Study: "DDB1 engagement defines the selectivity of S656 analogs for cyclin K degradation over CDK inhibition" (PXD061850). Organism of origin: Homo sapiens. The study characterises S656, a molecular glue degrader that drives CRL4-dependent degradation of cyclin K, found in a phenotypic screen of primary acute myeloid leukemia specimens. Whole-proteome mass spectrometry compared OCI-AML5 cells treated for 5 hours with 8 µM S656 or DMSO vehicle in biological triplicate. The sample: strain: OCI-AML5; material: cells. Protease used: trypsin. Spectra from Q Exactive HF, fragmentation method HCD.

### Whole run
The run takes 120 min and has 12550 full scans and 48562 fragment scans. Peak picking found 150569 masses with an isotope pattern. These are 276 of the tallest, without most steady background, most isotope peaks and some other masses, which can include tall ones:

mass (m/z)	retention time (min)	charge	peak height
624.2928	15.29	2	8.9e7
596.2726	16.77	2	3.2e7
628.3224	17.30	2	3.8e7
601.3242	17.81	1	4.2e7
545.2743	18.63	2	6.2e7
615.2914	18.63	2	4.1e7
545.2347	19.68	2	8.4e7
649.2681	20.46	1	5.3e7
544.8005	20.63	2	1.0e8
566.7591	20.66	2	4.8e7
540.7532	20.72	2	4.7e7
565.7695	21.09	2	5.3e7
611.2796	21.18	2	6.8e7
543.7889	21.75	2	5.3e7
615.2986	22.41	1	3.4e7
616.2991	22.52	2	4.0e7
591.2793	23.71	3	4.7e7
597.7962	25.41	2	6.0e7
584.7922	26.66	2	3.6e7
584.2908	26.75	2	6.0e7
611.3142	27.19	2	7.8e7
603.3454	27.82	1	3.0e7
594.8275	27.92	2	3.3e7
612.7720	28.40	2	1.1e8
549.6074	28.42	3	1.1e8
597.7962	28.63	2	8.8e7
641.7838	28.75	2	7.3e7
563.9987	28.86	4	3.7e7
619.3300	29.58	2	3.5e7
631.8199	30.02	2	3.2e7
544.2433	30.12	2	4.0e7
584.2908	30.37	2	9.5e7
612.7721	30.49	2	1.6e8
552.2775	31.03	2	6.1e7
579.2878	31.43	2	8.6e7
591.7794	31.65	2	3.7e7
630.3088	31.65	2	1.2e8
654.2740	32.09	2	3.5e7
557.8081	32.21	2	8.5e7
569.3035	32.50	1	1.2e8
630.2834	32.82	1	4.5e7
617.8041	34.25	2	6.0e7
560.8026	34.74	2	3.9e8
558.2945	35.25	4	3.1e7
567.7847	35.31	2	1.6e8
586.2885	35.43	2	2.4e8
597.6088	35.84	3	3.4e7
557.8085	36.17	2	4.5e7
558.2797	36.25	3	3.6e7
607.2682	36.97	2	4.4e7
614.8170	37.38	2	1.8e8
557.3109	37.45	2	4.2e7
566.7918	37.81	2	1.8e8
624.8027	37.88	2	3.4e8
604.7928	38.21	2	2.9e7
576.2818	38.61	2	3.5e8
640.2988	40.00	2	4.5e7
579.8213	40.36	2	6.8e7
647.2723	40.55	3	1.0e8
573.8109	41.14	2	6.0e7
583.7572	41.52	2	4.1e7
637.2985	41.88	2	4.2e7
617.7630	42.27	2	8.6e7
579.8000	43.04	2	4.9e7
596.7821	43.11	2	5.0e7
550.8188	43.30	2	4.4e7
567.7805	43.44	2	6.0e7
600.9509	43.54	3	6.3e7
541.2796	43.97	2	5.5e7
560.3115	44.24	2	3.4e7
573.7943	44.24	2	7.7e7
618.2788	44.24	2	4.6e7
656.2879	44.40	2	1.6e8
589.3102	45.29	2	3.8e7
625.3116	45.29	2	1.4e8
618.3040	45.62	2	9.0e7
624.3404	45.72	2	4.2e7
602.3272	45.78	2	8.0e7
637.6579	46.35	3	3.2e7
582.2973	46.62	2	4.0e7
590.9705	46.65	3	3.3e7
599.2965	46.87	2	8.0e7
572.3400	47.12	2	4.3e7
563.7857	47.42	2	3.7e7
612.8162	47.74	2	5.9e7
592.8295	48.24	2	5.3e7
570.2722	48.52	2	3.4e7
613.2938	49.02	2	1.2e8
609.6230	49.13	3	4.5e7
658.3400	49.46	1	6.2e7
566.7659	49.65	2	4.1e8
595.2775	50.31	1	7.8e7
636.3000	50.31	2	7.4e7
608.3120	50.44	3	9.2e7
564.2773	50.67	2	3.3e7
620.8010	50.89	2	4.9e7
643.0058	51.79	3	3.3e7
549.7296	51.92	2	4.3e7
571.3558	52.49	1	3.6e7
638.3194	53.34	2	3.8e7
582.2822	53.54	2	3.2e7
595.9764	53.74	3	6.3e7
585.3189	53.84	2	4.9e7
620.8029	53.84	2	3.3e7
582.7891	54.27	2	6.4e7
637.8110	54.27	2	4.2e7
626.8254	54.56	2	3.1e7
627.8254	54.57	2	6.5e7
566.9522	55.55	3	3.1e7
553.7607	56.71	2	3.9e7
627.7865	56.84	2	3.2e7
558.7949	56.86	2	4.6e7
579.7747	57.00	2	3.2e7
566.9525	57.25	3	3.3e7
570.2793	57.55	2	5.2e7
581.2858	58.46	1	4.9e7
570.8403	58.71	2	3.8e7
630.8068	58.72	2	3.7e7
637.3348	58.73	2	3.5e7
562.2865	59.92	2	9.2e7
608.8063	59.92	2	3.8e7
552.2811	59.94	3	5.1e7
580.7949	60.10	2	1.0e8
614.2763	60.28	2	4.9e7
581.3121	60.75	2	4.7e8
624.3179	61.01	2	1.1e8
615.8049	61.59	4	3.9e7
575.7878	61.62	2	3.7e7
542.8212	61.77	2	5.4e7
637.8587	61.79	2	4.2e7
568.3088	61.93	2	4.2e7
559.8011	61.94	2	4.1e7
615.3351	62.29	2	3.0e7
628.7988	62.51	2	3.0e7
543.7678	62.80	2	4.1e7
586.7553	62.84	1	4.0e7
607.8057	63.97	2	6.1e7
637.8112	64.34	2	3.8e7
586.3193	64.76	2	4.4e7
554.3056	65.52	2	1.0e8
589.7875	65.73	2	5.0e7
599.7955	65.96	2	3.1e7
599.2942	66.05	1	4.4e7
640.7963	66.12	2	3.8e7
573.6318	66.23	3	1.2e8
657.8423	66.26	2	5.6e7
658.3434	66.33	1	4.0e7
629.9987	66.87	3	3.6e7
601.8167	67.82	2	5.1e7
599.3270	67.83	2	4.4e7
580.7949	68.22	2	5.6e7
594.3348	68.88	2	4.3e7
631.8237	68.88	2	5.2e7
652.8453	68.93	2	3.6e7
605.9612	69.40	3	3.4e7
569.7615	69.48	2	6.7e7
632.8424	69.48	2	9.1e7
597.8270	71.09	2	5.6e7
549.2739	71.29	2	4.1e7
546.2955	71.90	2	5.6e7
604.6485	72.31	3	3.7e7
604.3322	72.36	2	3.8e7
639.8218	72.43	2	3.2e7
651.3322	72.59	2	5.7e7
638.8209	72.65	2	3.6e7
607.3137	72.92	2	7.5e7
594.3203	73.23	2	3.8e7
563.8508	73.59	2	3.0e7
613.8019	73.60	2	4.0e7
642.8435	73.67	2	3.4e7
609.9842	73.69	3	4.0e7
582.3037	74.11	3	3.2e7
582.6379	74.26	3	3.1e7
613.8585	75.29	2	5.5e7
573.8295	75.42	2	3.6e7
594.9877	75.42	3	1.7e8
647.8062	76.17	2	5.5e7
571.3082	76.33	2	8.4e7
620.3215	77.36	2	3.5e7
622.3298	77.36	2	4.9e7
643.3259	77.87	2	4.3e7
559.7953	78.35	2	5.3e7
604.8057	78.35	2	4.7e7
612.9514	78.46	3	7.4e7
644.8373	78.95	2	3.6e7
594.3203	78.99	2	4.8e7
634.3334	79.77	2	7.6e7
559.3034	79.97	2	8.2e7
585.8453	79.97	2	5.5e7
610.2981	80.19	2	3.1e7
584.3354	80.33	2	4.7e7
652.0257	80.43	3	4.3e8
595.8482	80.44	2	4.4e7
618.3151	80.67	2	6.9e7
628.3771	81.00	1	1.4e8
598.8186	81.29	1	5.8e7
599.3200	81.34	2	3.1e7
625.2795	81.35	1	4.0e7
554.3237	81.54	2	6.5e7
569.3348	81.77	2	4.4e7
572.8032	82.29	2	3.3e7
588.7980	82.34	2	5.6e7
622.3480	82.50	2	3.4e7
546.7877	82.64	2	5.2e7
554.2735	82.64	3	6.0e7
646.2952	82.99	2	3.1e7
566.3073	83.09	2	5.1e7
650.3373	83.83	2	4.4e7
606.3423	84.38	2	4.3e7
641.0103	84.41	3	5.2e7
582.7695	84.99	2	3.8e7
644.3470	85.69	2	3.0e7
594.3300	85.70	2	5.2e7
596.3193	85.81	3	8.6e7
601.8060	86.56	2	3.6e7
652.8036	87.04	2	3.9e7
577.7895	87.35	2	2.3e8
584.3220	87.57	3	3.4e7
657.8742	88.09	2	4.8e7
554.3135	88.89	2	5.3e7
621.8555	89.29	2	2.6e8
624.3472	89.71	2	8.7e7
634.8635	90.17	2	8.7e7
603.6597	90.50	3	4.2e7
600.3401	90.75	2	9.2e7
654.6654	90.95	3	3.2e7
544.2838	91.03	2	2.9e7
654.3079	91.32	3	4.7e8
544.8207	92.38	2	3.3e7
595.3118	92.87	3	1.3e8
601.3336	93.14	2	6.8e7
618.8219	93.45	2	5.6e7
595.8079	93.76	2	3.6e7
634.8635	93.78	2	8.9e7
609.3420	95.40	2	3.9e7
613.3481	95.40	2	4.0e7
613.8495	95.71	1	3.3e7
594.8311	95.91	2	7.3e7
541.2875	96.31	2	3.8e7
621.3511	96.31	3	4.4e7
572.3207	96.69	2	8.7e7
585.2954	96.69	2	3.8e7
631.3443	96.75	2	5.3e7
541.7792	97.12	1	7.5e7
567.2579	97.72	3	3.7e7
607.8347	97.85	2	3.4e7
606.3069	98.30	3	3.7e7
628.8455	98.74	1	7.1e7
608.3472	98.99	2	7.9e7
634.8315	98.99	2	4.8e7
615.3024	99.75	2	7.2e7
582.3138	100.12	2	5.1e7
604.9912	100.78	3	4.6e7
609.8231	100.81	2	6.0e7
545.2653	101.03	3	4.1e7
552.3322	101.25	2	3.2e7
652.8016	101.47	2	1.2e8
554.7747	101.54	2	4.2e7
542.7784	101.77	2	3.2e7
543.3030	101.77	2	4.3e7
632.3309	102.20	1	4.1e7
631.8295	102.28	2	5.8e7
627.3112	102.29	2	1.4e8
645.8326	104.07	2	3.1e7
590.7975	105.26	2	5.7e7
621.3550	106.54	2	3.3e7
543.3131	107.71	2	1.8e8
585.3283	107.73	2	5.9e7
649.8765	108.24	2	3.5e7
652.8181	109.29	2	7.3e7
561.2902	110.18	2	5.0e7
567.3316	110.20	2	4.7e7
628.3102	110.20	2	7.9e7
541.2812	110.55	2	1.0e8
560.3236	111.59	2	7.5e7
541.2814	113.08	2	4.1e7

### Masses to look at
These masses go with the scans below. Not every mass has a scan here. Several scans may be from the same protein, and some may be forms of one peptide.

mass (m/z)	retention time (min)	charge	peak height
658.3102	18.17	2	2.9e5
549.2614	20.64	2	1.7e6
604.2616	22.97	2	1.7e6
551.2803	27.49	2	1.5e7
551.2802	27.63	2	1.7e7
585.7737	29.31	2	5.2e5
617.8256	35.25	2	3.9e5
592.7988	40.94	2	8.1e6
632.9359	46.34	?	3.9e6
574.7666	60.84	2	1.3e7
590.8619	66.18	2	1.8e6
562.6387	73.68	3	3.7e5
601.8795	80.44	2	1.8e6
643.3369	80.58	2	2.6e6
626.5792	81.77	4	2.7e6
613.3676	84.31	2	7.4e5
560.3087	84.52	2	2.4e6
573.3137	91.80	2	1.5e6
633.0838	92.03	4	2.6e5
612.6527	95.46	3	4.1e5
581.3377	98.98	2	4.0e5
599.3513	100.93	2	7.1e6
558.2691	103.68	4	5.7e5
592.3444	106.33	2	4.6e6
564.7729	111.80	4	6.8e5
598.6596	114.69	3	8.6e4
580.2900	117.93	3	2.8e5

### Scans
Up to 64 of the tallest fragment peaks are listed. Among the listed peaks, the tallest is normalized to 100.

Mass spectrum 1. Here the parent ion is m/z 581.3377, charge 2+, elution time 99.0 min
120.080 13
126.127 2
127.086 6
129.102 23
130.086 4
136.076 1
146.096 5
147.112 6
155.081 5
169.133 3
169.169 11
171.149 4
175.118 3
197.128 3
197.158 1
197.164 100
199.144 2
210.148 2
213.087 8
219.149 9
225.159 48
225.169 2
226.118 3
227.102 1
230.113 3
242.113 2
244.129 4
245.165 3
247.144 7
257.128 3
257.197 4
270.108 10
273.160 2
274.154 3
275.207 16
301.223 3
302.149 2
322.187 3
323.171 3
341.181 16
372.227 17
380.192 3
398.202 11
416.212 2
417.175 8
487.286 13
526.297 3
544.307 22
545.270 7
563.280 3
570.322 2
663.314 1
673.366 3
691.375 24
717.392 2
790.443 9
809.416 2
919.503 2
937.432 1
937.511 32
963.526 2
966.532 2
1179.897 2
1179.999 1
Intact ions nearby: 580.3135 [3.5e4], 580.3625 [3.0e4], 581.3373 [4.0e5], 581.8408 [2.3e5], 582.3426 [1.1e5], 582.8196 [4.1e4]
Fragment annotation:
y1	147.112
y2	275.207
y4	487.286
y5	544.307
y6	691.375
y7	790.443
y8	937.511
b2	225.159
b3	372.227
y1-H2O	129.102
y1-NH3	130.086
y2-H2O	257.197
y5-H2O	526.297
y6-H2O	673.366
y8-H2O	919.503
a2	197.164
internal GP-CO	127.086
internal GP	155.081
internal PD	213.087
internal VF-CO	219.149
internal DK	244.129
internal VF	247.144
internal GPD	270.108
internal FGP	302.149
internal PDK	341.181
internal GPDK	398.202
internal FGPD	417.175
imm(F)	120.080
Plausible peptides:
1) [Delta:H(2)C(2)]-VVFVFGPDKK (85%)
Protein: Peroxiredoxin-6 (PRDX6, P30041)

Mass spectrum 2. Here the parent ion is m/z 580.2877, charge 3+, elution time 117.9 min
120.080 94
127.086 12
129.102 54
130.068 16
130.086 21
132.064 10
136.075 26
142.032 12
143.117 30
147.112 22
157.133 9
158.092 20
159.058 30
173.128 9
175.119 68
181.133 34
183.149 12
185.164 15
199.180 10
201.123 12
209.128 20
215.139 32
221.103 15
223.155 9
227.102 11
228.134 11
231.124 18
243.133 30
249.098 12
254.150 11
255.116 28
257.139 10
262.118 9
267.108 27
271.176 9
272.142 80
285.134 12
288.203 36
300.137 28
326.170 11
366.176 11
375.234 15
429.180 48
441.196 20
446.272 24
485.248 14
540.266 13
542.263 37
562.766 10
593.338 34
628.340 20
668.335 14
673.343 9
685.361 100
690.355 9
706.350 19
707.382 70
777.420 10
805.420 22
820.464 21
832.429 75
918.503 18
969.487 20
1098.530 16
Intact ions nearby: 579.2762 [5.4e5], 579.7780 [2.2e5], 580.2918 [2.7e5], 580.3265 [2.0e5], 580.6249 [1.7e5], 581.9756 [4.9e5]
Fragment annotation:
y1	175.119
y2	288.203
y3++	209.128
y5	628.340
y6	685.361
y7	832.429
y8	969.487
y8++	485.248
y9	1098.530
b2	300.137
b3	429.180
b4	542.263
y1-NH3	158.092
y2-NH3	271.176
y4-H2O++	257.139
y6-NH3	668.335
a1	159.058
a2	272.142
internal LE-CO	215.139
internal LE	243.133
internal EH-H2O	249.098
internal EH	267.108
internal HF	285.134
internal VEH	366.176
imm(F)	120.080
Plausible peptides:
1) [Delta:H(2)C(2)]-C[Carbamidomethyl]LELVEHFGPNELR (90%)
Protein: FAST kinase domain-containing protein 4 (TBRG4, Q969Z0)

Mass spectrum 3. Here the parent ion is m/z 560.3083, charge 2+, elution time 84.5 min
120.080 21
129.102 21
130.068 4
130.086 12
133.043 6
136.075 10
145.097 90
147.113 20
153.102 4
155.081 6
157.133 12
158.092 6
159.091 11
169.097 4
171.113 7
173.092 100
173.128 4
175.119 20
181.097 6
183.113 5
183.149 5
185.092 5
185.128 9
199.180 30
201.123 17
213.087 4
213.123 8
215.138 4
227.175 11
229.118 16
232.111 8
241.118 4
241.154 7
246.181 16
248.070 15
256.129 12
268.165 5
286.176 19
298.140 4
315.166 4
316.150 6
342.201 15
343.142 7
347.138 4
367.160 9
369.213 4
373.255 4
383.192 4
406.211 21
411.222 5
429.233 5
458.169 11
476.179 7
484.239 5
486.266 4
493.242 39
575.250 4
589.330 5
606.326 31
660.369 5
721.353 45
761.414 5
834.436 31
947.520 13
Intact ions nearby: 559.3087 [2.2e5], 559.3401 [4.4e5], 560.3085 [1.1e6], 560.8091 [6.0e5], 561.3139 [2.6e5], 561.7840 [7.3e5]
Fragment annotation:
y1	147.113
y2	246.181
y3	406.211
y4	493.242
y5	606.326
y6	721.353
y7	834.436
y8	947.520
b2	173.092
b3	286.176
y1-H2O	129.102
y1-NH3	130.086
b2-H2O	155.081
b3-H2O	268.165
a2	145.097
internal AL-CO	157.133
internal IS-CO	173.128
internal IS-H2O	183.113
internal AL	185.128
internal LL-CO	199.180
internal IS	201.123
internal LL	227.175
internal LD	229.118
internal SC[Carbamidomethyl]	248.070
internal DIS-H2O	298.140
internal DIS	316.150
internal LLD	342.201
internal SC[Carbamidomethyl]V	347.138
internal LDIS	429.233
internal DISC[Carbamidomethyl]	476.179
imm(C(cam))	133.043
Plausible peptides:
1) TALLDISC[Carbamidomethyl]VK (99%)
Protein: Long-chain-fatty-acid--CoA ligase 4 (ACSL4, O60488)

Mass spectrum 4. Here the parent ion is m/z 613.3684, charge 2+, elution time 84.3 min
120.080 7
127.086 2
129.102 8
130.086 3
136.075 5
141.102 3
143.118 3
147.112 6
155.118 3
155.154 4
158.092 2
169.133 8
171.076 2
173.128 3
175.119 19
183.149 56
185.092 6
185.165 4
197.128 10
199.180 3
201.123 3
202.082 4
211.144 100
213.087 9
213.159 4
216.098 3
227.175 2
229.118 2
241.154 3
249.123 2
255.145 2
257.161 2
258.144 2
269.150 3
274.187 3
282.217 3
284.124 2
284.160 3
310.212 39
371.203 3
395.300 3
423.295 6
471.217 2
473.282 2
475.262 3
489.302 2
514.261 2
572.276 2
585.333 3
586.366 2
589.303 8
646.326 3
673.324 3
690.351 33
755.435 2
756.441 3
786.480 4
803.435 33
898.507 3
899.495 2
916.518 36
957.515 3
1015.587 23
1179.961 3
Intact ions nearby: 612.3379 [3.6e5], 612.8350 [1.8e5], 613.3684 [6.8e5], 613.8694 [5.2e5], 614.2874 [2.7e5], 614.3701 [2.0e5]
Fragment annotation:
y1	175.119
y2	274.187
y4	475.262
y5	589.303
y6	690.351
y7	803.435
y8	916.518
y9	1015.587
b2	211.144
b3	310.212
b4	423.295
y1-NH3	158.092
y2-NH3	257.161
y3-NH3	371.203
y5-NH3	572.276
y6-NH3	673.324
y8-H2O	898.507
y8-NH3	899.495
a2	183.149
a3	282.217
a4	395.300
internal VL-CO	185.165
internal LI-CO	199.180
internal NS	202.082
internal VL	213.159
internal TN	216.098
internal LI	227.175
Plausible peptides:
1) [Delta:H(2)C(2)]-LAVLITNSNVR (90%)
Protein: Galactokinase (GALK1, P51570)

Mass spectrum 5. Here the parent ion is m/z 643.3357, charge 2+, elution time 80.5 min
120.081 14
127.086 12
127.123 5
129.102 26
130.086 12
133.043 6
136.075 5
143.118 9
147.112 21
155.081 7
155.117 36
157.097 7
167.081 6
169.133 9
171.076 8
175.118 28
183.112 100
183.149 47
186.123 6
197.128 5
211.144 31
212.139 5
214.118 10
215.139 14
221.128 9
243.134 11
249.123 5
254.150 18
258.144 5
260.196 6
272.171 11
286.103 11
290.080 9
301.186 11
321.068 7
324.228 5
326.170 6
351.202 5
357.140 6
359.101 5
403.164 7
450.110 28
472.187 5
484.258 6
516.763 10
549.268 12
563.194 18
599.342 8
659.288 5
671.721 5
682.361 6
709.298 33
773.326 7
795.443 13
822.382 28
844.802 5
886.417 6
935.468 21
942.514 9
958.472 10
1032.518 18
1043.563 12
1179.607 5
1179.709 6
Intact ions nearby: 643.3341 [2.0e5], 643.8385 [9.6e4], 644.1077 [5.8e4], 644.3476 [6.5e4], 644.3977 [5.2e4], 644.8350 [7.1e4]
Fragment annotation:
y1	147.112
y2	260.196
y4	549.268
y5	709.298
y6	822.382
y7	935.468
y8	1032.518
y8++	516.763
b2	183.112
b3	254.150
b4	351.202
y1-H2O	129.102
y1-NH3	130.086
a2	155.117
internal PLI	324.228
internal C[Carbamidomethyl]EI	403.164
internal C[Carbamidomethyl]C[Carbamidomethyl]E	450.110
internal PLIC[Carbamidomethyl]	484.258
internal IC[Carbamidomethyl]C[Carbamidomethyl]E	563.194
internal PLIC[Carbamidomethyl]C[Carbamidomethyl]E	773.326
imm(C(cam))	133.043
Plausible peptides:
1) [Delta:H(2)C(2)]-VGAPLIC[Carbamidomethyl]C[Carbamidomethyl]EIK (85%)
Protein: Long-chain-fatty-acid--CoA ligase 4 (ACSL4, O60488)

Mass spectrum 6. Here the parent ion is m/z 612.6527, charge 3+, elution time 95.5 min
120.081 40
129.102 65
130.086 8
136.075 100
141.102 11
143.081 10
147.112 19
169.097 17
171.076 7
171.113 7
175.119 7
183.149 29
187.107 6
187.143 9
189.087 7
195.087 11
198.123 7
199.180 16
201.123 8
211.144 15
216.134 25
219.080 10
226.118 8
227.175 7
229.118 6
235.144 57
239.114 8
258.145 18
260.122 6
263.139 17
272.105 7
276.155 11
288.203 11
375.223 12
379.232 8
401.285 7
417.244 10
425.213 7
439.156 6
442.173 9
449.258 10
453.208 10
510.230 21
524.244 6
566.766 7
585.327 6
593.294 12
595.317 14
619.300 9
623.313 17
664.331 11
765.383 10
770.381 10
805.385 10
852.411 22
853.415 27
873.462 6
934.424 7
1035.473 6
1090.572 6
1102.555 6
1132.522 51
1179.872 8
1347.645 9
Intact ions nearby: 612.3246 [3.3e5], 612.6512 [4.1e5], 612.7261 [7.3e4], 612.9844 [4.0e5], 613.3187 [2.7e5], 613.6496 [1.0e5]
Fragment annotation:
y1	175.119
y2	288.203
y3	417.244
y5	619.300
y6	805.385
y7	934.424
y8	1035.473
y9	1132.522
y9++	566.766
y11	1347.645
b2	263.139
a2	235.144
imm(Y)	136.075
Plausible peptides:
1) YVLISKPTEWSDELR (90%)
Protein: E3 ubiquitin-protein ligase UBR2 (UBR2, Q8IWV8)
Looks chimeric with: VNTHGIFTISTASMVEK, charge 3, m/z 612.32; its peaks: y1 147.112, y2 276.155, y3 375.223, y5 593.294, y6 664.331, y7 765.383, y8 852.411

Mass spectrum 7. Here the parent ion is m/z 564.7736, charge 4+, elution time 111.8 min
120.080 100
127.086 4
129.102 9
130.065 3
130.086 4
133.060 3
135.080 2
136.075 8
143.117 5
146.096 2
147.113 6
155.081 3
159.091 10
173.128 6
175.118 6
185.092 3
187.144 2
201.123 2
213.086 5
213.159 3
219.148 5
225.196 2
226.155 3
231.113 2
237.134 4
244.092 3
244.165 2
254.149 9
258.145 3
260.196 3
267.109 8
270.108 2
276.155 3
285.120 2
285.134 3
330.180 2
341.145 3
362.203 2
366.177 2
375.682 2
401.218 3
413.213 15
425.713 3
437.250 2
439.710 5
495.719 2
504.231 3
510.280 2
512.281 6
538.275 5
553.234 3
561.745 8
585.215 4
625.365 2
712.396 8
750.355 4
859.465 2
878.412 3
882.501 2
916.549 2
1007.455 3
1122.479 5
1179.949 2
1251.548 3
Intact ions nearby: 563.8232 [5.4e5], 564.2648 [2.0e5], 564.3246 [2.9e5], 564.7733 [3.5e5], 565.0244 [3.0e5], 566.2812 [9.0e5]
Fragment annotation:
y1	147.113
y2	276.155
y3	413.213
y4	512.281
y5	625.365
y6	712.396
y7	859.465
b2	254.149
b3	401.218
b4	538.275
b6	750.355
b6++	375.682
b7	878.412
b7++	439.710
b8	1007.455
b8++	504.231
b9	1122.479
b9++	561.745
y1-H2O	129.102
y1-NH3	130.086
y2-H2O	258.145
b8-NH3++	495.719
b9-NH3++	553.234
a2	226.155
a4	510.280
internal SL-CO	173.128
internal PD-CO	185.092
internal SL	201.123
internal PD	213.086
internal LV	213.159
internal VH	237.134
internal DQ	244.092
internal HE	267.109
internal FH	285.134
internal PDQ	341.145
internal VHE	366.177
internal SLVH	437.250
internal PDQED	585.215
imm(F)	120.080
Plausible peptides:
1) [Delta:H(2)C(2)]-LNFHPDQEDQFFSLVHEK (85%)
Protein: FAST kinase domain-containing protein 4 (TBRG4, Q969Z0)

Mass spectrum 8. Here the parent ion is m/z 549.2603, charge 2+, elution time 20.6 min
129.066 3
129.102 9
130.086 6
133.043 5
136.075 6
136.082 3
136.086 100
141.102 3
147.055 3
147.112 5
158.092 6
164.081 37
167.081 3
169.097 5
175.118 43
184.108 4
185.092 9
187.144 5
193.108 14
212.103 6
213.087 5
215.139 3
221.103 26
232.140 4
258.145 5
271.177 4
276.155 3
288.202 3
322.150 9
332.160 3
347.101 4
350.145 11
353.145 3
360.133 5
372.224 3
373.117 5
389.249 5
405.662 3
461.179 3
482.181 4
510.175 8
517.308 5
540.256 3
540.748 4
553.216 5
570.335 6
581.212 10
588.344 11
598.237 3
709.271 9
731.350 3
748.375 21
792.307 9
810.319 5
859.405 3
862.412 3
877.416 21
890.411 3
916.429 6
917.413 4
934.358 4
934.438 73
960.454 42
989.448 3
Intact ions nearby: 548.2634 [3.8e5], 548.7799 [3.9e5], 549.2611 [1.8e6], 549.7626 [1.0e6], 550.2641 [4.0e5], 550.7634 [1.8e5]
Fragment annotation:
y1	175.118
y2	288.202
y3	389.249
y4	517.308
y5	588.344
y6	748.375
y7	877.416
y8	934.438
b1	164.081
b2	221.103
b3	350.145
b4	510.175
b5	581.212
b6	709.271
b7	810.319
b7++	405.662
y1-NH3	158.092
y2-NH3	271.177
y3-NH3	372.224
y5-H2O	570.335
y6-NH3	731.350
y7-H2O	859.405
y8-H2O	916.429
y8-NH3	917.413
b7-H2O	792.307
a1	136.086
a2	193.108
a3	322.150
a4	482.181
a5	553.216
prec-H2O++	540.256
prec-NH3++	540.748
internal TI-CO	187.144
internal TI	215.139
internal GEC[Carbamidomethyl]	347.101
internal C[Carbamidomethyl]AQ	360.133
internal C[Carbamidomethyl]AQT	461.179
imm(C(cam))	133.043
Plausible peptides:
1) [Delta:H(2)C(2)]-HGEC[Carbamidomethyl]AQTIR (80%)
Protein: Phospholipase A-2-activating protein (PLAA, Q9Y263), if the peptide is right

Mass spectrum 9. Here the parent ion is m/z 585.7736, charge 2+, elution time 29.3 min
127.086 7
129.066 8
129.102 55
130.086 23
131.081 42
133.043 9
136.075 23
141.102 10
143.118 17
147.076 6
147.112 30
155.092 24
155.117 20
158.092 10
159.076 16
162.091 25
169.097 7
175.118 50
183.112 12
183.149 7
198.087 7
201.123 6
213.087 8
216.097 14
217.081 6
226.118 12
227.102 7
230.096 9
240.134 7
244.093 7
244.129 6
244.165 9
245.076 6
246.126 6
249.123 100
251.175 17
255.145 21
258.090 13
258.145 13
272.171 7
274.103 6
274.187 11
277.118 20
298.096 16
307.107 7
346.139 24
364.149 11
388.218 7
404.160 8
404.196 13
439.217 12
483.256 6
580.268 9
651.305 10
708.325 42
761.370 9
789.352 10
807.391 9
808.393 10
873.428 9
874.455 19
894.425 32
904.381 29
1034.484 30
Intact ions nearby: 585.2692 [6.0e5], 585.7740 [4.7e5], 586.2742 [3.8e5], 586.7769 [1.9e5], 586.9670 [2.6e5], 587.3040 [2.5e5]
Fragment annotation:
y1	175.118
y6	580.268
y7	651.305
y8	708.325
y9	807.391
y9++	404.196
y10	894.425
b2	277.118
b3	364.149
y1-NH3	158.092
b3-H2O	346.139
a2	249.123
internal GAS-H2O	198.087
internal GAS	216.097
internal SVG-H2O	226.118
internal SVG	244.129
imm(Y)	136.075
y9 isotope	808.393
Plausible peptides:
1) [Delta:H(2)C(2)]-SYSVGASGSSSR (75%)
Protein: Cleavage and polyadenylation specificity factor subunit 7 (CPSF7, Q8N684), if the peptide is right

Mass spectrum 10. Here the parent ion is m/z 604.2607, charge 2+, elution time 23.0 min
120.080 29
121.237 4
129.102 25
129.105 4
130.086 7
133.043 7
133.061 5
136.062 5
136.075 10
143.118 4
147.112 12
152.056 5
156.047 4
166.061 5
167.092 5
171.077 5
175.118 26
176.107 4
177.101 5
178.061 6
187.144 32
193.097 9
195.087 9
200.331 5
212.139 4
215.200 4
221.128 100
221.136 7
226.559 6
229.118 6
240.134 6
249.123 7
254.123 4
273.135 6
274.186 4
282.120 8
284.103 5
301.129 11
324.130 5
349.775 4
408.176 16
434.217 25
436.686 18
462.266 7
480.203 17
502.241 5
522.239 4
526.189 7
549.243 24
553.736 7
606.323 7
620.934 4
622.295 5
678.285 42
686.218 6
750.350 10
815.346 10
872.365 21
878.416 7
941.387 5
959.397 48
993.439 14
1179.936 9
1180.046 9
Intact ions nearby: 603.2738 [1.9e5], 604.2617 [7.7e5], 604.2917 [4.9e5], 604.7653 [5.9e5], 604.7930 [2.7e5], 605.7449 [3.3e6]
Fragment annotation:
y1	175.118
y2	274.186
y3	434.217
y4	549.243
y5	678.285
y6	815.346
y6++	408.176
y7	872.365
y7++	436.686
y8	959.397
y8++	480.203
y9++	553.736
b2	249.123
y8-H2O	941.387
a2	221.128
internal GH-CO	167.092
internal GH	195.087
internal SGH	282.120
internal GHE	324.130
imm(F)	120.080
imm(C(cam))	133.043
Plausible peptides:
1) TFSGHEDC[Carbamidomethyl]VR (99%)
Protein: Phospholipase A-2-activating protein (PLAA, Q9Y263)

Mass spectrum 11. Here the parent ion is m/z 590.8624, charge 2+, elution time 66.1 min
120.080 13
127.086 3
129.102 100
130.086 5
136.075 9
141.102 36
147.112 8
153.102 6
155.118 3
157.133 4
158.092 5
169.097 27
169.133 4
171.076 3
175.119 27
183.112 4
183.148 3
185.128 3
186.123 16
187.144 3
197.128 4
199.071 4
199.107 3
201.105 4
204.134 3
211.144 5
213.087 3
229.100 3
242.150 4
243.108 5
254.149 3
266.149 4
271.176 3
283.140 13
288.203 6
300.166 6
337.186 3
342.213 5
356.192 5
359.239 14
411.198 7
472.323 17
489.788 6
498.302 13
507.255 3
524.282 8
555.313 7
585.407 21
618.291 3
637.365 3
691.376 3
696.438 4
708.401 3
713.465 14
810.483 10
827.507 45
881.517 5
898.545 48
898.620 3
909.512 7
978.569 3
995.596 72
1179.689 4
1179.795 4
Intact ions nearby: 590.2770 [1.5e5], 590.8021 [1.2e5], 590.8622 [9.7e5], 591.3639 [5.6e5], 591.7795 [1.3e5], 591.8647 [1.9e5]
Fragment annotation:
y1	175.119
y2	288.203
y3	359.239
y4	472.323
y5	585.407
y6	713.465
y7	827.507
y8	898.545
y9	995.596
y9++	498.302
b2	186.123
y1-NH3	158.092
y2-NH3	271.176
y3-NH3	342.213
y6-NH3	696.438
y7-NH3	810.483
y8-NH3	881.517
y9-NH3	978.569
y9-NH3++	489.788
b2-NH3	169.097
b3-NH3	266.149
b4-NH3	337.186
internal LA-CO	157.133
internal LA	185.128
internal QL	242.150
internal NQ	243.108
internal PAN	283.140
internal NQL	356.192
internal PANQ	411.198
internal PANQL	524.282
internal PANQLL	637.365
Plausible peptides:
1) GKPANQLLALR (99%)
Protein: Phospholipase A-2-activating protein (PLAA, Q9Y263)

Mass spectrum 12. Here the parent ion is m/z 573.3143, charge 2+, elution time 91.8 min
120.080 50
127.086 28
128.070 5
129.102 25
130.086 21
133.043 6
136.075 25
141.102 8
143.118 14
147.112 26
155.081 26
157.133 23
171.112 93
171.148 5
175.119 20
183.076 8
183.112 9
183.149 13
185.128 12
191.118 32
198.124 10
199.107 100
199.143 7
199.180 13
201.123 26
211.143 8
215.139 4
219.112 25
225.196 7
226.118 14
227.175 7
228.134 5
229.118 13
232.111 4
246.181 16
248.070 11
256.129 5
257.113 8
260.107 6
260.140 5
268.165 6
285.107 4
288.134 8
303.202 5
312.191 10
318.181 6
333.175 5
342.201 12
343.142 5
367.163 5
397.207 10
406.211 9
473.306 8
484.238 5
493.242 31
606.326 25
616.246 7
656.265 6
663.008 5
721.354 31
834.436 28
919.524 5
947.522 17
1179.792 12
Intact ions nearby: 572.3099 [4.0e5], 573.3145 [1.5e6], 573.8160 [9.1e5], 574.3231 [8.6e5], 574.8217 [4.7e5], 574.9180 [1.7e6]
Against scan 3, the neutral mass is about 26.01 Da heavier. Shared peaks include scan 3's y1, y2, y3, y4, y5, y6, y7 and y8. Shifted by that mass: that scan's b2 to 199.107, b3 to 312.191.
Fragment annotation:
y1	147.112
y2	246.181
y3	406.211
y4	493.242
y5	606.326
y6	721.354
y7	834.436
y8	947.522
b1	128.070
b2	199.107
b3	312.191
y1-H2O	129.102
y1-NH3	130.086
a2	171.112
internal AL-CO	157.133
internal IS-H2O	183.112
internal AL	185.128
internal LL-CO	199.180
internal IS	201.123
internal LL	227.175
internal LD	229.118
internal C[Carbamidomethyl]V-CO	232.111
internal SC[Carbamidomethyl]	248.070
internal C[Carbamidomethyl]V	260.107
internal LLD	342.201
imm(C(cam))	133.043
Plausible peptides:
1) [Delta:H(2)C(2)]-TALLDISC[Carbamidomethyl]VK (85%)
Protein: Long-chain-fatty-acid--CoA ligase 4 (ACSL4, O60488)

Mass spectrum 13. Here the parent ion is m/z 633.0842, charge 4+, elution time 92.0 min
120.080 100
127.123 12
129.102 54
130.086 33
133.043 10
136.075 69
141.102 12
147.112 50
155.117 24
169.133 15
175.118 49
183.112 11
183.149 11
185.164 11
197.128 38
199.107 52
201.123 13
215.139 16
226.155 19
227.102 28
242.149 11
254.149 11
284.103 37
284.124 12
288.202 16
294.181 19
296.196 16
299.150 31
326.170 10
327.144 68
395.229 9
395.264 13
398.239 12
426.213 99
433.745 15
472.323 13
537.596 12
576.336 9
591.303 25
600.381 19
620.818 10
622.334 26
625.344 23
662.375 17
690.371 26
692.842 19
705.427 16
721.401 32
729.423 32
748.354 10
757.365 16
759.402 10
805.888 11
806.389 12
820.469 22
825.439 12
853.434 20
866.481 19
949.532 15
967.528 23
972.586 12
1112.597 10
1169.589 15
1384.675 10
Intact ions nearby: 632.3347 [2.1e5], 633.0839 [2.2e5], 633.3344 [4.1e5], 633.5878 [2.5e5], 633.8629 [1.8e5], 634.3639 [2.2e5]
Fragment annotation:
y1	175.118
y2	288.202
y4	472.323
y5	600.381
y6	729.423
y7	866.481
y7++	433.745
y8	967.528
y10	1169.589
y11++	620.818
y13	1384.675
y13++	692.842
y14++	757.365
y15++	805.888
y15+++	537.596
b2	327.144
b3	426.213
b5	622.334
b6	721.401
b7	820.469
y14-H2O++	748.354
a2	299.150
internal VP-CO	169.133
internal VP	197.128
internal PE-CO	199.107
internal PE	227.102
internal PEG	284.124
internal VPV	296.196
internal VPE	326.170
internal VPVV	395.264
imm(Y)	136.075
y15++ isotope	806.389
Plausible peptides:
1) [Delta:H(2)C(2)]-YHVPVVVVPEGSASDTHEQAILR (90%)
Protein: Dolichyl-diphosphooligosaccharide--protein glycosyltransferase subunit 2 (RPN2, P04844)

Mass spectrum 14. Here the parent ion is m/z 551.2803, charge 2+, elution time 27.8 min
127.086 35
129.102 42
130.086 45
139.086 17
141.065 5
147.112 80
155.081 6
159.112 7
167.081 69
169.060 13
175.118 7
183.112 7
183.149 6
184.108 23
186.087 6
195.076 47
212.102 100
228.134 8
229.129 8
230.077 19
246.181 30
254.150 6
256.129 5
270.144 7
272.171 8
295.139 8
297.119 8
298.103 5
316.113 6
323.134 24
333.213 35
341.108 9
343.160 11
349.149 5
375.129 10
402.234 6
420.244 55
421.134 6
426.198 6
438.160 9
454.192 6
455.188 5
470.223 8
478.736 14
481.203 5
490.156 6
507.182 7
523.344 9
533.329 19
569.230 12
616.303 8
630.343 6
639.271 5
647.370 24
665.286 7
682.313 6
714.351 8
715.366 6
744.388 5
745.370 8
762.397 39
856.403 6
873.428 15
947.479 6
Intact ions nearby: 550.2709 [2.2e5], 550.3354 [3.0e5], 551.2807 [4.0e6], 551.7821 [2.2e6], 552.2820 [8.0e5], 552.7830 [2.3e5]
Fragment annotation:
y1	147.112
y2	246.181
y3	333.213
y4	420.244
y5	533.329
y6	647.370
y7	762.397
y9	947.479
b1	155.081
b2	212.102
b4	455.188
b5	569.230
b6	682.313
y1-H2O	129.102
y1-NH3	130.086
y4-H2O	402.234
y6-NH3	630.343
y7-H2O	744.388
y7-NH3	745.370
y8-NH3	873.428
b2-NH3	195.076
b3-NH3	323.134
b4-NH3	438.160
b6-NH3	665.286
a1	127.086
a2	184.108
internal GQ	186.087
internal NL	228.134
internal DN	230.077
internal DNL	343.160
Plausible peptides:
1) [Delta:H(2)C(2)]-QGQDNLSSVK (90%)
Protein: Endoplasmic reticulum resident protein 29 (ERP29, P30040)

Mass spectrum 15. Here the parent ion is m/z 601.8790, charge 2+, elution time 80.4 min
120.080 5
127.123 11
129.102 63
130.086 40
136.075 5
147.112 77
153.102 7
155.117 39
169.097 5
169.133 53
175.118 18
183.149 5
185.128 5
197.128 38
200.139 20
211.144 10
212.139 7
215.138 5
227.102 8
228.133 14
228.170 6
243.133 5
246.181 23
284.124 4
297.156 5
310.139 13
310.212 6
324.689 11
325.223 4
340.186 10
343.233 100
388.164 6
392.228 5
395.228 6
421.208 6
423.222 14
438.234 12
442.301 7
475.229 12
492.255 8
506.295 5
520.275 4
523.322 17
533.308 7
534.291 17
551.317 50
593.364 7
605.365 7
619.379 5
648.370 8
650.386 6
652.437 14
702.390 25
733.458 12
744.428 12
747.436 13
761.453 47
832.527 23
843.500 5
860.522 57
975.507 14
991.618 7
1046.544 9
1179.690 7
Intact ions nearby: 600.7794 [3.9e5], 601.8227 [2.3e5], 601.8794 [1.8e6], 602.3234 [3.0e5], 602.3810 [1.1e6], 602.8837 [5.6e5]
Fragment annotation:
y1	147.112
y2	246.181
y3	343.233
y4	442.301
y6	652.437
y9	991.618
b1	155.117
b2	212.139
b4	438.234
b5	551.317
b6	648.370
b6++	324.689
b7	761.453
b8	860.522
y1-H2O	129.102
y1-NH3	130.086
y2-H2O	228.170
y3-H2O	325.223
b4-NH3	421.208
b5-H2O	533.308
b5-NH3	534.291
b7-NH3	744.428
b8-NH3	843.500
a1	127.123
a5	523.322
a7	733.458
a8	832.527
prec-NH3++	593.364
internal VP-CO	169.133
internal LP-CO	183.149
internal VP	197.128
internal LP	211.144
internal EL-CO	215.138
internal PE	227.102
internal EL	243.133
internal GPE	284.124
internal PLV	310.212
internal PEL	340.186
Plausible peptides:
1) [Delta:H(2)C(2)]-KGPELPLVPVK (80%)
Protein: U5 small nuclear ribonucleoprotein 40 kDa protein (SNRNP40, Q96DI7), if the peptide is right

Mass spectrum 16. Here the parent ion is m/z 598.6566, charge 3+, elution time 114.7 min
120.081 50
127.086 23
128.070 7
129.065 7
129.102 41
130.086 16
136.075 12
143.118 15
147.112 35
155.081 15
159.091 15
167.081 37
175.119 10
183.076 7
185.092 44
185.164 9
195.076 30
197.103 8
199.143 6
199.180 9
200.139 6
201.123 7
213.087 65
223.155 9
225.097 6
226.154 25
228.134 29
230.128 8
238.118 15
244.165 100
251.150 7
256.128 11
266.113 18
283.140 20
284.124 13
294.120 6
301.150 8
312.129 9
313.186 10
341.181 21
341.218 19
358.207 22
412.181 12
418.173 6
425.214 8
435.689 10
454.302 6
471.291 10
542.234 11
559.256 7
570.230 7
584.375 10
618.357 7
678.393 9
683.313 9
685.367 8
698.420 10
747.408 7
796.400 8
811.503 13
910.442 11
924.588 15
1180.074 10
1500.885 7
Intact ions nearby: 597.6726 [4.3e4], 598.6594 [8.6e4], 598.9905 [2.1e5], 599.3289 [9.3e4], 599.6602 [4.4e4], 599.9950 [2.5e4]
Fragment annotation:
y1	147.112
y2	244.165
y3	358.207
y4	471.291
y5	584.375
y6	698.420
y7	811.503
y8	924.588
y11++	618.357
b2	213.087
b3	284.124
b4	412.181
b8++	435.689
y1-H2O	129.102
y1-NH3	130.086
y2-H2O	226.154
y3-NH3	341.181
y13-NH3++	747.408
b2-H2O	195.076
b3-H2O	266.113
a1	128.070
a2	185.092
a3	256.128
internal GA	129.065
internal SH-CO	197.103
internal IN-CO	200.139
internal HL-CO	223.155
internal SH	225.097
internal IN	228.134
internal HL	251.150
internal SSH-H2O	294.120
internal SSH	312.129
internal LIN	341.218
internal SSHL	425.214
internal LINL	454.302
imm(F)	120.081
Plausible peptides:
1) [Delta:H(2)C(2)]-EGAQFSSHLINLLNPK (90%)
Protein: Phospholipase A-2-activating protein (PLAA, Q9Y263)

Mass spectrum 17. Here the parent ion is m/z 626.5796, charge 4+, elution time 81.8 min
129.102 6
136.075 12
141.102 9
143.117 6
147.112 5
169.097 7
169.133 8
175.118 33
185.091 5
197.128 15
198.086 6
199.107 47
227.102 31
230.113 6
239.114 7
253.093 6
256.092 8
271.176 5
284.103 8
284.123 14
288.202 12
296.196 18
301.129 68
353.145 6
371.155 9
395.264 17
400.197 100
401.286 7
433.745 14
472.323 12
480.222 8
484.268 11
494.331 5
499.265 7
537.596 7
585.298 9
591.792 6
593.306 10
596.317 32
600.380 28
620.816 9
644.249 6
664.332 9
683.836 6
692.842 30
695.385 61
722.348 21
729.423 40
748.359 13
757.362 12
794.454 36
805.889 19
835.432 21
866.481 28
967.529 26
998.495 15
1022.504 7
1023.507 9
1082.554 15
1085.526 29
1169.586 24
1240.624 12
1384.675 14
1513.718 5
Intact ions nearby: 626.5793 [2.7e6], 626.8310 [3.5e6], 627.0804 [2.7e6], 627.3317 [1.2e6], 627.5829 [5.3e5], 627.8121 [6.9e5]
Compared with scan 13, the neutral mass is about 26.02 Da lighter. Recurring here: scan 13's y8, y10, y11++, y13, y13++, y14++, y15++ and y15+++. Shifted by that mass: that scan's b2 to 301.129, b3 to 400.197, b5 to 596.317, b6 to 695.385, b7 to 794.454.
Fragment annotation:
y1	175.118
y2	288.202
y3	401.286
y4	472.323
y5	600.380
y6	729.423
y7	866.481
y7++	433.745
y8	967.529
y8++	484.268
y9	1082.554
y10	1169.586
y10++	585.298
y11	1240.624
y11++	620.816
y12++	664.332
y13	1384.675
y13++	692.842
y14	1513.718
y14++	757.362
y15++	805.889
y15+++	537.596
b2	301.129
b3	400.197
b5	596.317
b6	695.385
b7	794.454
y2-NH3	271.176
y13-H2O++	683.836
y14-H2O++	748.359
internal VP-CO	169.133
internal VP	197.128
internal PE-CO	199.107
internal PE	227.102
internal TH	239.114
internal PEG	284.123
internal VPV	296.196
internal PEGS	371.155
internal VPVV	395.264
internal PVVVV	494.331
imm(Y)	136.075
Plausible peptides:
1) YHVPVVVVPEGSASDTHEQAILR (99%)
Protein: Dolichyl-diphosphooligosaccharide--protein glycosyltransferase subunit 2 (RPN2, P04844)
Looks chimeric with: APSYLEISSMR, charge 2, m/z 627.31; its peaks: b2 169.097, y4 480.222, y5 593.306, y6 722.348, y7 835.432, y8 998.495, y9 1085.526

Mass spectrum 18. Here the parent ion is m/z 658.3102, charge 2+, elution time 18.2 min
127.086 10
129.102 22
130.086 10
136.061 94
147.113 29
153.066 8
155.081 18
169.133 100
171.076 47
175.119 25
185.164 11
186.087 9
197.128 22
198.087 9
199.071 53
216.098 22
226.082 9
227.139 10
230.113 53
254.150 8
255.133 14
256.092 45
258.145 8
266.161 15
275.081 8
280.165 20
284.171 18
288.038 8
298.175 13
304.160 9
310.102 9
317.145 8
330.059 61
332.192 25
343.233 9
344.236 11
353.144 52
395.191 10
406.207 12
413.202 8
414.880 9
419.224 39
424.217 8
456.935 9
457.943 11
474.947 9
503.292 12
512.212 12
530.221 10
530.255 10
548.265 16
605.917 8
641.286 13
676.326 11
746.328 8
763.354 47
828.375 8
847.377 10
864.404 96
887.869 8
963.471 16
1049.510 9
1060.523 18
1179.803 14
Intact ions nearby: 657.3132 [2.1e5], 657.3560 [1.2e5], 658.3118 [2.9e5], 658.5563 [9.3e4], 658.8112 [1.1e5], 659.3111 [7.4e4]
Fragment annotation:
y1	147.113
y3	332.192
y4	419.224
y5	548.265
y6	676.326
y7	763.354
y8	864.404
y9	963.471
y10	1060.523
b2	199.071
b3	256.092
b4	353.144
y1-H2O	129.102
y1-NH3	130.086
y2-NH3	258.145
y5-H2O	530.255
y7-NH3	746.328
y8-NH3	847.377
a2	171.076
internal GP-CO	127.086
internal GP	155.081
internal PV-CO	169.133
internal GQ	186.087
internal PV	197.128
internal SQ-H2O	198.087
internal SQ	216.098
internal GPV	254.150
internal PVT-H2O	280.165
internal PVT	298.175
internal TSQ	317.145
Plausible peptides:
1) [Delta:H(2)C(2)]-DGGPVTSQESGQK (90%)
Protein: Fanconi anemia group D2 protein (FANCD2, Q9BXW9)

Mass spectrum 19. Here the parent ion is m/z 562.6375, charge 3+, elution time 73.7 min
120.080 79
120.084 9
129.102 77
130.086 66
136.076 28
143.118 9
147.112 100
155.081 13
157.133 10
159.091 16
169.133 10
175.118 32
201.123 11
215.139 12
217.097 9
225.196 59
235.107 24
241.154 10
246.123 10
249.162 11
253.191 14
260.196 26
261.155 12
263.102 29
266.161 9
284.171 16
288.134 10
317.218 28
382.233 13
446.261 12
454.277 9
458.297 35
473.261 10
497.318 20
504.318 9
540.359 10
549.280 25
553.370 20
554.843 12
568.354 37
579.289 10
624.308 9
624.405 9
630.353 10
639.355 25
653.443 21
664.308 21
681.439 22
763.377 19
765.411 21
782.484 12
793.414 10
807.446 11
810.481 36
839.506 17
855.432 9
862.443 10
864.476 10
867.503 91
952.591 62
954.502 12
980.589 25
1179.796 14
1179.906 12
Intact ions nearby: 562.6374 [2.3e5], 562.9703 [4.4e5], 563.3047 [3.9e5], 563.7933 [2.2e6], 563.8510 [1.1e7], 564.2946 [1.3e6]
Fragment annotation:
y1	147.112
y2	284.171
y8	855.432
y9	954.502
b2	253.191
b3	382.233
b8++	473.261
y1-H2O	129.102
y1-NH3	130.086
y2-H2O	266.161
y6-H2O	624.308
a2	225.196
Plausible peptides:
1) [Delta:H(2)C(2)]-ILEVNHVNVEGATHK (85%)
Protein: Sorting nexin-27 (SNX27, Q96L92)

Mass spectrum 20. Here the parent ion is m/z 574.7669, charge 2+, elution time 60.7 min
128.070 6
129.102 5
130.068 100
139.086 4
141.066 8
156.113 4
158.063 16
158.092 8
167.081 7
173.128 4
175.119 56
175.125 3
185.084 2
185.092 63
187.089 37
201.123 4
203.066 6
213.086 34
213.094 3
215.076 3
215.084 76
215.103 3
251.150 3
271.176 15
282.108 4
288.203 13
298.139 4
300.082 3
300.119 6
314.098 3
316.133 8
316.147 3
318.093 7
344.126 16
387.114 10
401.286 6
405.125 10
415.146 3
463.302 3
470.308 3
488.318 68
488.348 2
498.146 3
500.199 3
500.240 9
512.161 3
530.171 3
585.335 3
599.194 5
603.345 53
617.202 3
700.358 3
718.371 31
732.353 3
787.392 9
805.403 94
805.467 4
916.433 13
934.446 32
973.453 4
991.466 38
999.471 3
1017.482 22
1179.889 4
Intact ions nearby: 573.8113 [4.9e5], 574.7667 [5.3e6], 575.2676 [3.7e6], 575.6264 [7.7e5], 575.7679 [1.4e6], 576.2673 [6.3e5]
Fragment annotation:
y1	175.119
y2	288.203
y3	401.286
y4	488.318
y5	603.345
y6	718.371
y7	805.403
y8	934.446
y9	991.466
b1	158.063
b2	215.084
b3	344.126
y1-NH3	158.092
y2-NH3	271.176
y4-H2O	470.308
y5-H2O	585.335
y6-H2O	700.358
y7-H2O	787.392
y8-H2O	916.433
y9-H2O	973.453
a1	130.068
a2	187.089
a3	316.133
internal SI-CO	173.128
internal SI	201.123
internal SD	203.066
internal DSI-H2O	298.139
internal SDD-H2O	300.082
internal DSI	316.147
internal SDD	318.093
internal SDDS	405.125
Plausible peptides:
1) [Delta:H(2)C(2)]-MGESDDSILR (90%)
Protein: Small ribosomal subunit protein eS21 (RPS21, P63220)

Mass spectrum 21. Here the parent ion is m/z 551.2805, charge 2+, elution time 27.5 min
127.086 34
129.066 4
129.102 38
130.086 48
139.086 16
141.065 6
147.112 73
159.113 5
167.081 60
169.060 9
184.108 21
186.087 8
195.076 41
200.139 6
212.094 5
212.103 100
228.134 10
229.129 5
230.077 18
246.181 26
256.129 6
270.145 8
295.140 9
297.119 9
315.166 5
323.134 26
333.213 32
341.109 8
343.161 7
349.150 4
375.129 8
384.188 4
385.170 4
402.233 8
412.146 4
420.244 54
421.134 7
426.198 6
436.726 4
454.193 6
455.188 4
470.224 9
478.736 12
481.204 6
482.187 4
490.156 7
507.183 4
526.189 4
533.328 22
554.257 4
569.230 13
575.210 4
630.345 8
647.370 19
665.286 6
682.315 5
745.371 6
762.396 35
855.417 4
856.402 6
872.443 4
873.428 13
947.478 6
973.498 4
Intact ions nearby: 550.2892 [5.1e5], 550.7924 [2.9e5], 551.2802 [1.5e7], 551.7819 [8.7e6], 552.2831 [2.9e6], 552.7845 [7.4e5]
Same precursor as scan 14 and at about the same time. Recurring here: that scan's y1, y2, y3, y4, y5, y6, y7 and y9.
Fragment annotation:
y1	147.112
y2	246.181
y3	333.213
y4	420.244
y5	533.328
y6	647.370
y7	762.396
y9	947.478
b2	212.103
b4	455.188
b5	569.230
b6	682.315
y1-H2O	129.102
y1-NH3	130.086
y4-H2O	402.233
y6-NH3	630.345
y7-NH3	745.371
y8-H2O	872.443
y8-NH3	873.428
y8-H2O++	436.726
b2-NH3	195.076
b3-NH3	323.134
b6-NH3	665.286
a1	127.086
a2	184.108
internal GQ	186.087
internal NL-CO	200.139
internal NL	228.134
internal DN	230.077
internal NLS	315.166
internal DNL	343.161
Plausible peptides:
1) [Delta:H(2)C(2)]-QGQDNLSSVK (90%)
Protein: Endoplasmic reticulum resident protein 29 (ERP29, P30040)

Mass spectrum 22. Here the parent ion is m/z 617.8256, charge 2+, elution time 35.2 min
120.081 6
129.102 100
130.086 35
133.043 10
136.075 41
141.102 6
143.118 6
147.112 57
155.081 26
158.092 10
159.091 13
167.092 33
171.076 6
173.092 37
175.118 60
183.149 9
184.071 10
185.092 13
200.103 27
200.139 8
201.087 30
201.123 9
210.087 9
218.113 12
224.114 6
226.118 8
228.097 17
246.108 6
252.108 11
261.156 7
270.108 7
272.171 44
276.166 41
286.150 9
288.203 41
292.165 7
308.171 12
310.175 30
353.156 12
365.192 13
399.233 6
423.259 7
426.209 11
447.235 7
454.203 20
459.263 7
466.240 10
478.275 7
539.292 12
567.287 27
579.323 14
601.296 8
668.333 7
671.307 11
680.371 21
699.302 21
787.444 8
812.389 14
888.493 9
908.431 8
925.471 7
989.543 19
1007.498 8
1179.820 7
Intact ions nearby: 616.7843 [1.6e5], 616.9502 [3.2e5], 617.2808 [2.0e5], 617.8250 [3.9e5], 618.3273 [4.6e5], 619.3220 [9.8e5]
Fragment annotation:
y1	147.112
y2	310.175
y3	423.259
b6	699.302
b7	812.389
b8	925.471
y1-H2O	129.102
y1-NH3	130.086
y2-H2O	292.165
y8-NH3	989.543
a2	201.087
a6	671.307
imm(Y)	136.075
Plausible peptides:
1) [Delta:H(2)C(2)]-DSGYLHLLYK (35%)
Protein: Nuclear pore complex protein Nup214 (NUP214, P35658), if the peptide is right

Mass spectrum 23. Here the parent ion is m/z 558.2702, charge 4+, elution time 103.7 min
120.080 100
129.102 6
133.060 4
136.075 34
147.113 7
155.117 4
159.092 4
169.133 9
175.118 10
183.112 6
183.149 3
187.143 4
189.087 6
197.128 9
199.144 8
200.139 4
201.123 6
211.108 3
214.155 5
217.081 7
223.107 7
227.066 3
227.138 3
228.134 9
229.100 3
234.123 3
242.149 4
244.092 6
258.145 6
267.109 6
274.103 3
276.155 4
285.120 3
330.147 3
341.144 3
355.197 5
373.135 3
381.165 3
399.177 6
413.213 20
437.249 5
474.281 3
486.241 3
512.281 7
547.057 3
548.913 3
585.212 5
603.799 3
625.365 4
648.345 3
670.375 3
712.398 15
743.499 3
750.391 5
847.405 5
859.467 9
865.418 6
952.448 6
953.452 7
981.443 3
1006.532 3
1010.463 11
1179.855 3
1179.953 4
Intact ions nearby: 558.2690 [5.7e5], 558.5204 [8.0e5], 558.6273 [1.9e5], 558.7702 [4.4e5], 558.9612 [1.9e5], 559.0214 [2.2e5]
Relative to scan 7, this peptide measures about 26.01 Da lighter. The peaks in common include scan 7's y1, y2, y3, y4, y5, y6 and y7. Moved by the same mass: scan 7's b2 to 228.134, b8 to 981.443.
Fragment annotation:
y1	147.113
y2	276.155
y3	413.213
y4	512.281
y5	625.365
y6	712.398
y7	859.467
y8	1006.532
b2	228.134
b8	981.443
y1-H2O	129.102
y2-H2O	258.145
b2-NH3	211.108
a2	200.139
a8	953.452
internal SL-H2O	183.112
internal SL	201.123
internal DQ	244.092
internal HE	267.109
internal PDQ	341.144
internal DQE	373.135
internal NFH	399.177
internal SLVH	437.249
internal PDQED	585.212
imm(F)	120.080
Plausible peptides:
1) LNFHPDQEDQFFSLVHEK (99%)
Protein: FAST kinase domain-containing protein 4 (TBRG4, Q969Z0)
Looks chimeric with: YSDFEWLR, charge 2, m/z 558.26; its peaks: y1 175.118, y3 474.281, y5 750.391, y6 865.418, y7 952.448

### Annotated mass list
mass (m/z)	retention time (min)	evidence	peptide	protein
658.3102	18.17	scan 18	[Delta:H(2)C(2)]-DGGPVTSQESGQK	FANCD2
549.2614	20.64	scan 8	[Delta:H(2)C(2)]-HGEC[Carbamidomethyl]AQTIR (uncertain)	PLAA, if the peptide is right
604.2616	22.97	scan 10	TFSGHEDC[Carbamidomethyl]VR	PLAA
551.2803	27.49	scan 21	[Delta:H(2)C(2)]-QGQDNLSSVK	ERP29
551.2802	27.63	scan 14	[Delta:H(2)C(2)]-QGQDNLSSVK	ERP29
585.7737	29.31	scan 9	[Delta:H(2)C(2)]-SYSVGASGSSSR (uncertain)	CPSF7, if the peptide is right
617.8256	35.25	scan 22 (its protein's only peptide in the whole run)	[Delta:H(2)C(2)]-DSGYLHLLYK (only a guess)	NUP214, if the peptide is right (rests on one peptide)
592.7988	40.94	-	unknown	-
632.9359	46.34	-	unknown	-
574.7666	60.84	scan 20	[Delta:H(2)C(2)]-MGESDDSILR	RPS21
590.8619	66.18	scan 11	GKPANQLLALR	PLAA
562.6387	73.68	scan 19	[Delta:H(2)C(2)]-ILEVNHVNVEGATHK	SNX27
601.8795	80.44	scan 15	[Delta:H(2)C(2)]-KGPELPLVPVK (uncertain)	SNRNP40, if the peptide is right
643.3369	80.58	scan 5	[Delta:H(2)C(2)]-VGAPLIC[Carbamidomethyl]C[Carbamidomethyl]EIK	ACSL4
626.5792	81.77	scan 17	YHVPVVVVPEGSASDTHEQAILR	RPN2
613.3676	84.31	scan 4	[Delta:H(2)C(2)]-LAVLITNSNVR	GALK1
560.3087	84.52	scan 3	TALLDISC[Carbamidomethyl]VK	ACSL4
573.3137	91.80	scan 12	[Delta:H(2)C(2)]-TALLDISC[Carbamidomethyl]VK	ACSL4
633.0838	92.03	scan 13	[Delta:H(2)C(2)]-YHVPVVVVPEGSASDTHEQAILR	RPN2
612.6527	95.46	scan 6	YVLISKPTEWSDELR	UBR2
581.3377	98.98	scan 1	[Delta:H(2)C(2)]-VVFVFGPDKK	PRDX6
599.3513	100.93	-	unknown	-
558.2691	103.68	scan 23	LNFHPDQEDQFFSLVHEK	TBRG4
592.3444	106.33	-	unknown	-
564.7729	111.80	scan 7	[Delta:H(2)C(2)]-LNFHPDQEDQFFSLVHEK	TBRG4
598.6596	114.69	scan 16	[Delta:H(2)C(2)]-EGAQFSSHLINLLNPK	PLAA
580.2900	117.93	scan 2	[Delta:H(2)C(2)]-C[Carbamidomethyl]LELVEHFGPNELR	TBRG4

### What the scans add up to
- Scans 2, 7 and 23: 2 peptides of FAST kinase domain-containing protein 4 (TBRG4, Q969Z0). These scans cover residues 246-259 and 379-396 of its 631 residues.
- Scans 3, 5 and 12: 2 peptides of Long-chain-fatty-acid--CoA ligase 4 (ACSL4, O60488). These scans cover residues 214-223 and 488-498 of its 711 residues.
- Scans 10, 11 and 16: 3 peptides of Phospholipase A-2-activating protein (PLAA, Q9Y263). These scans cover residues 186-195 and 635-661 of its 795 residues. Scan 8 may belong here too.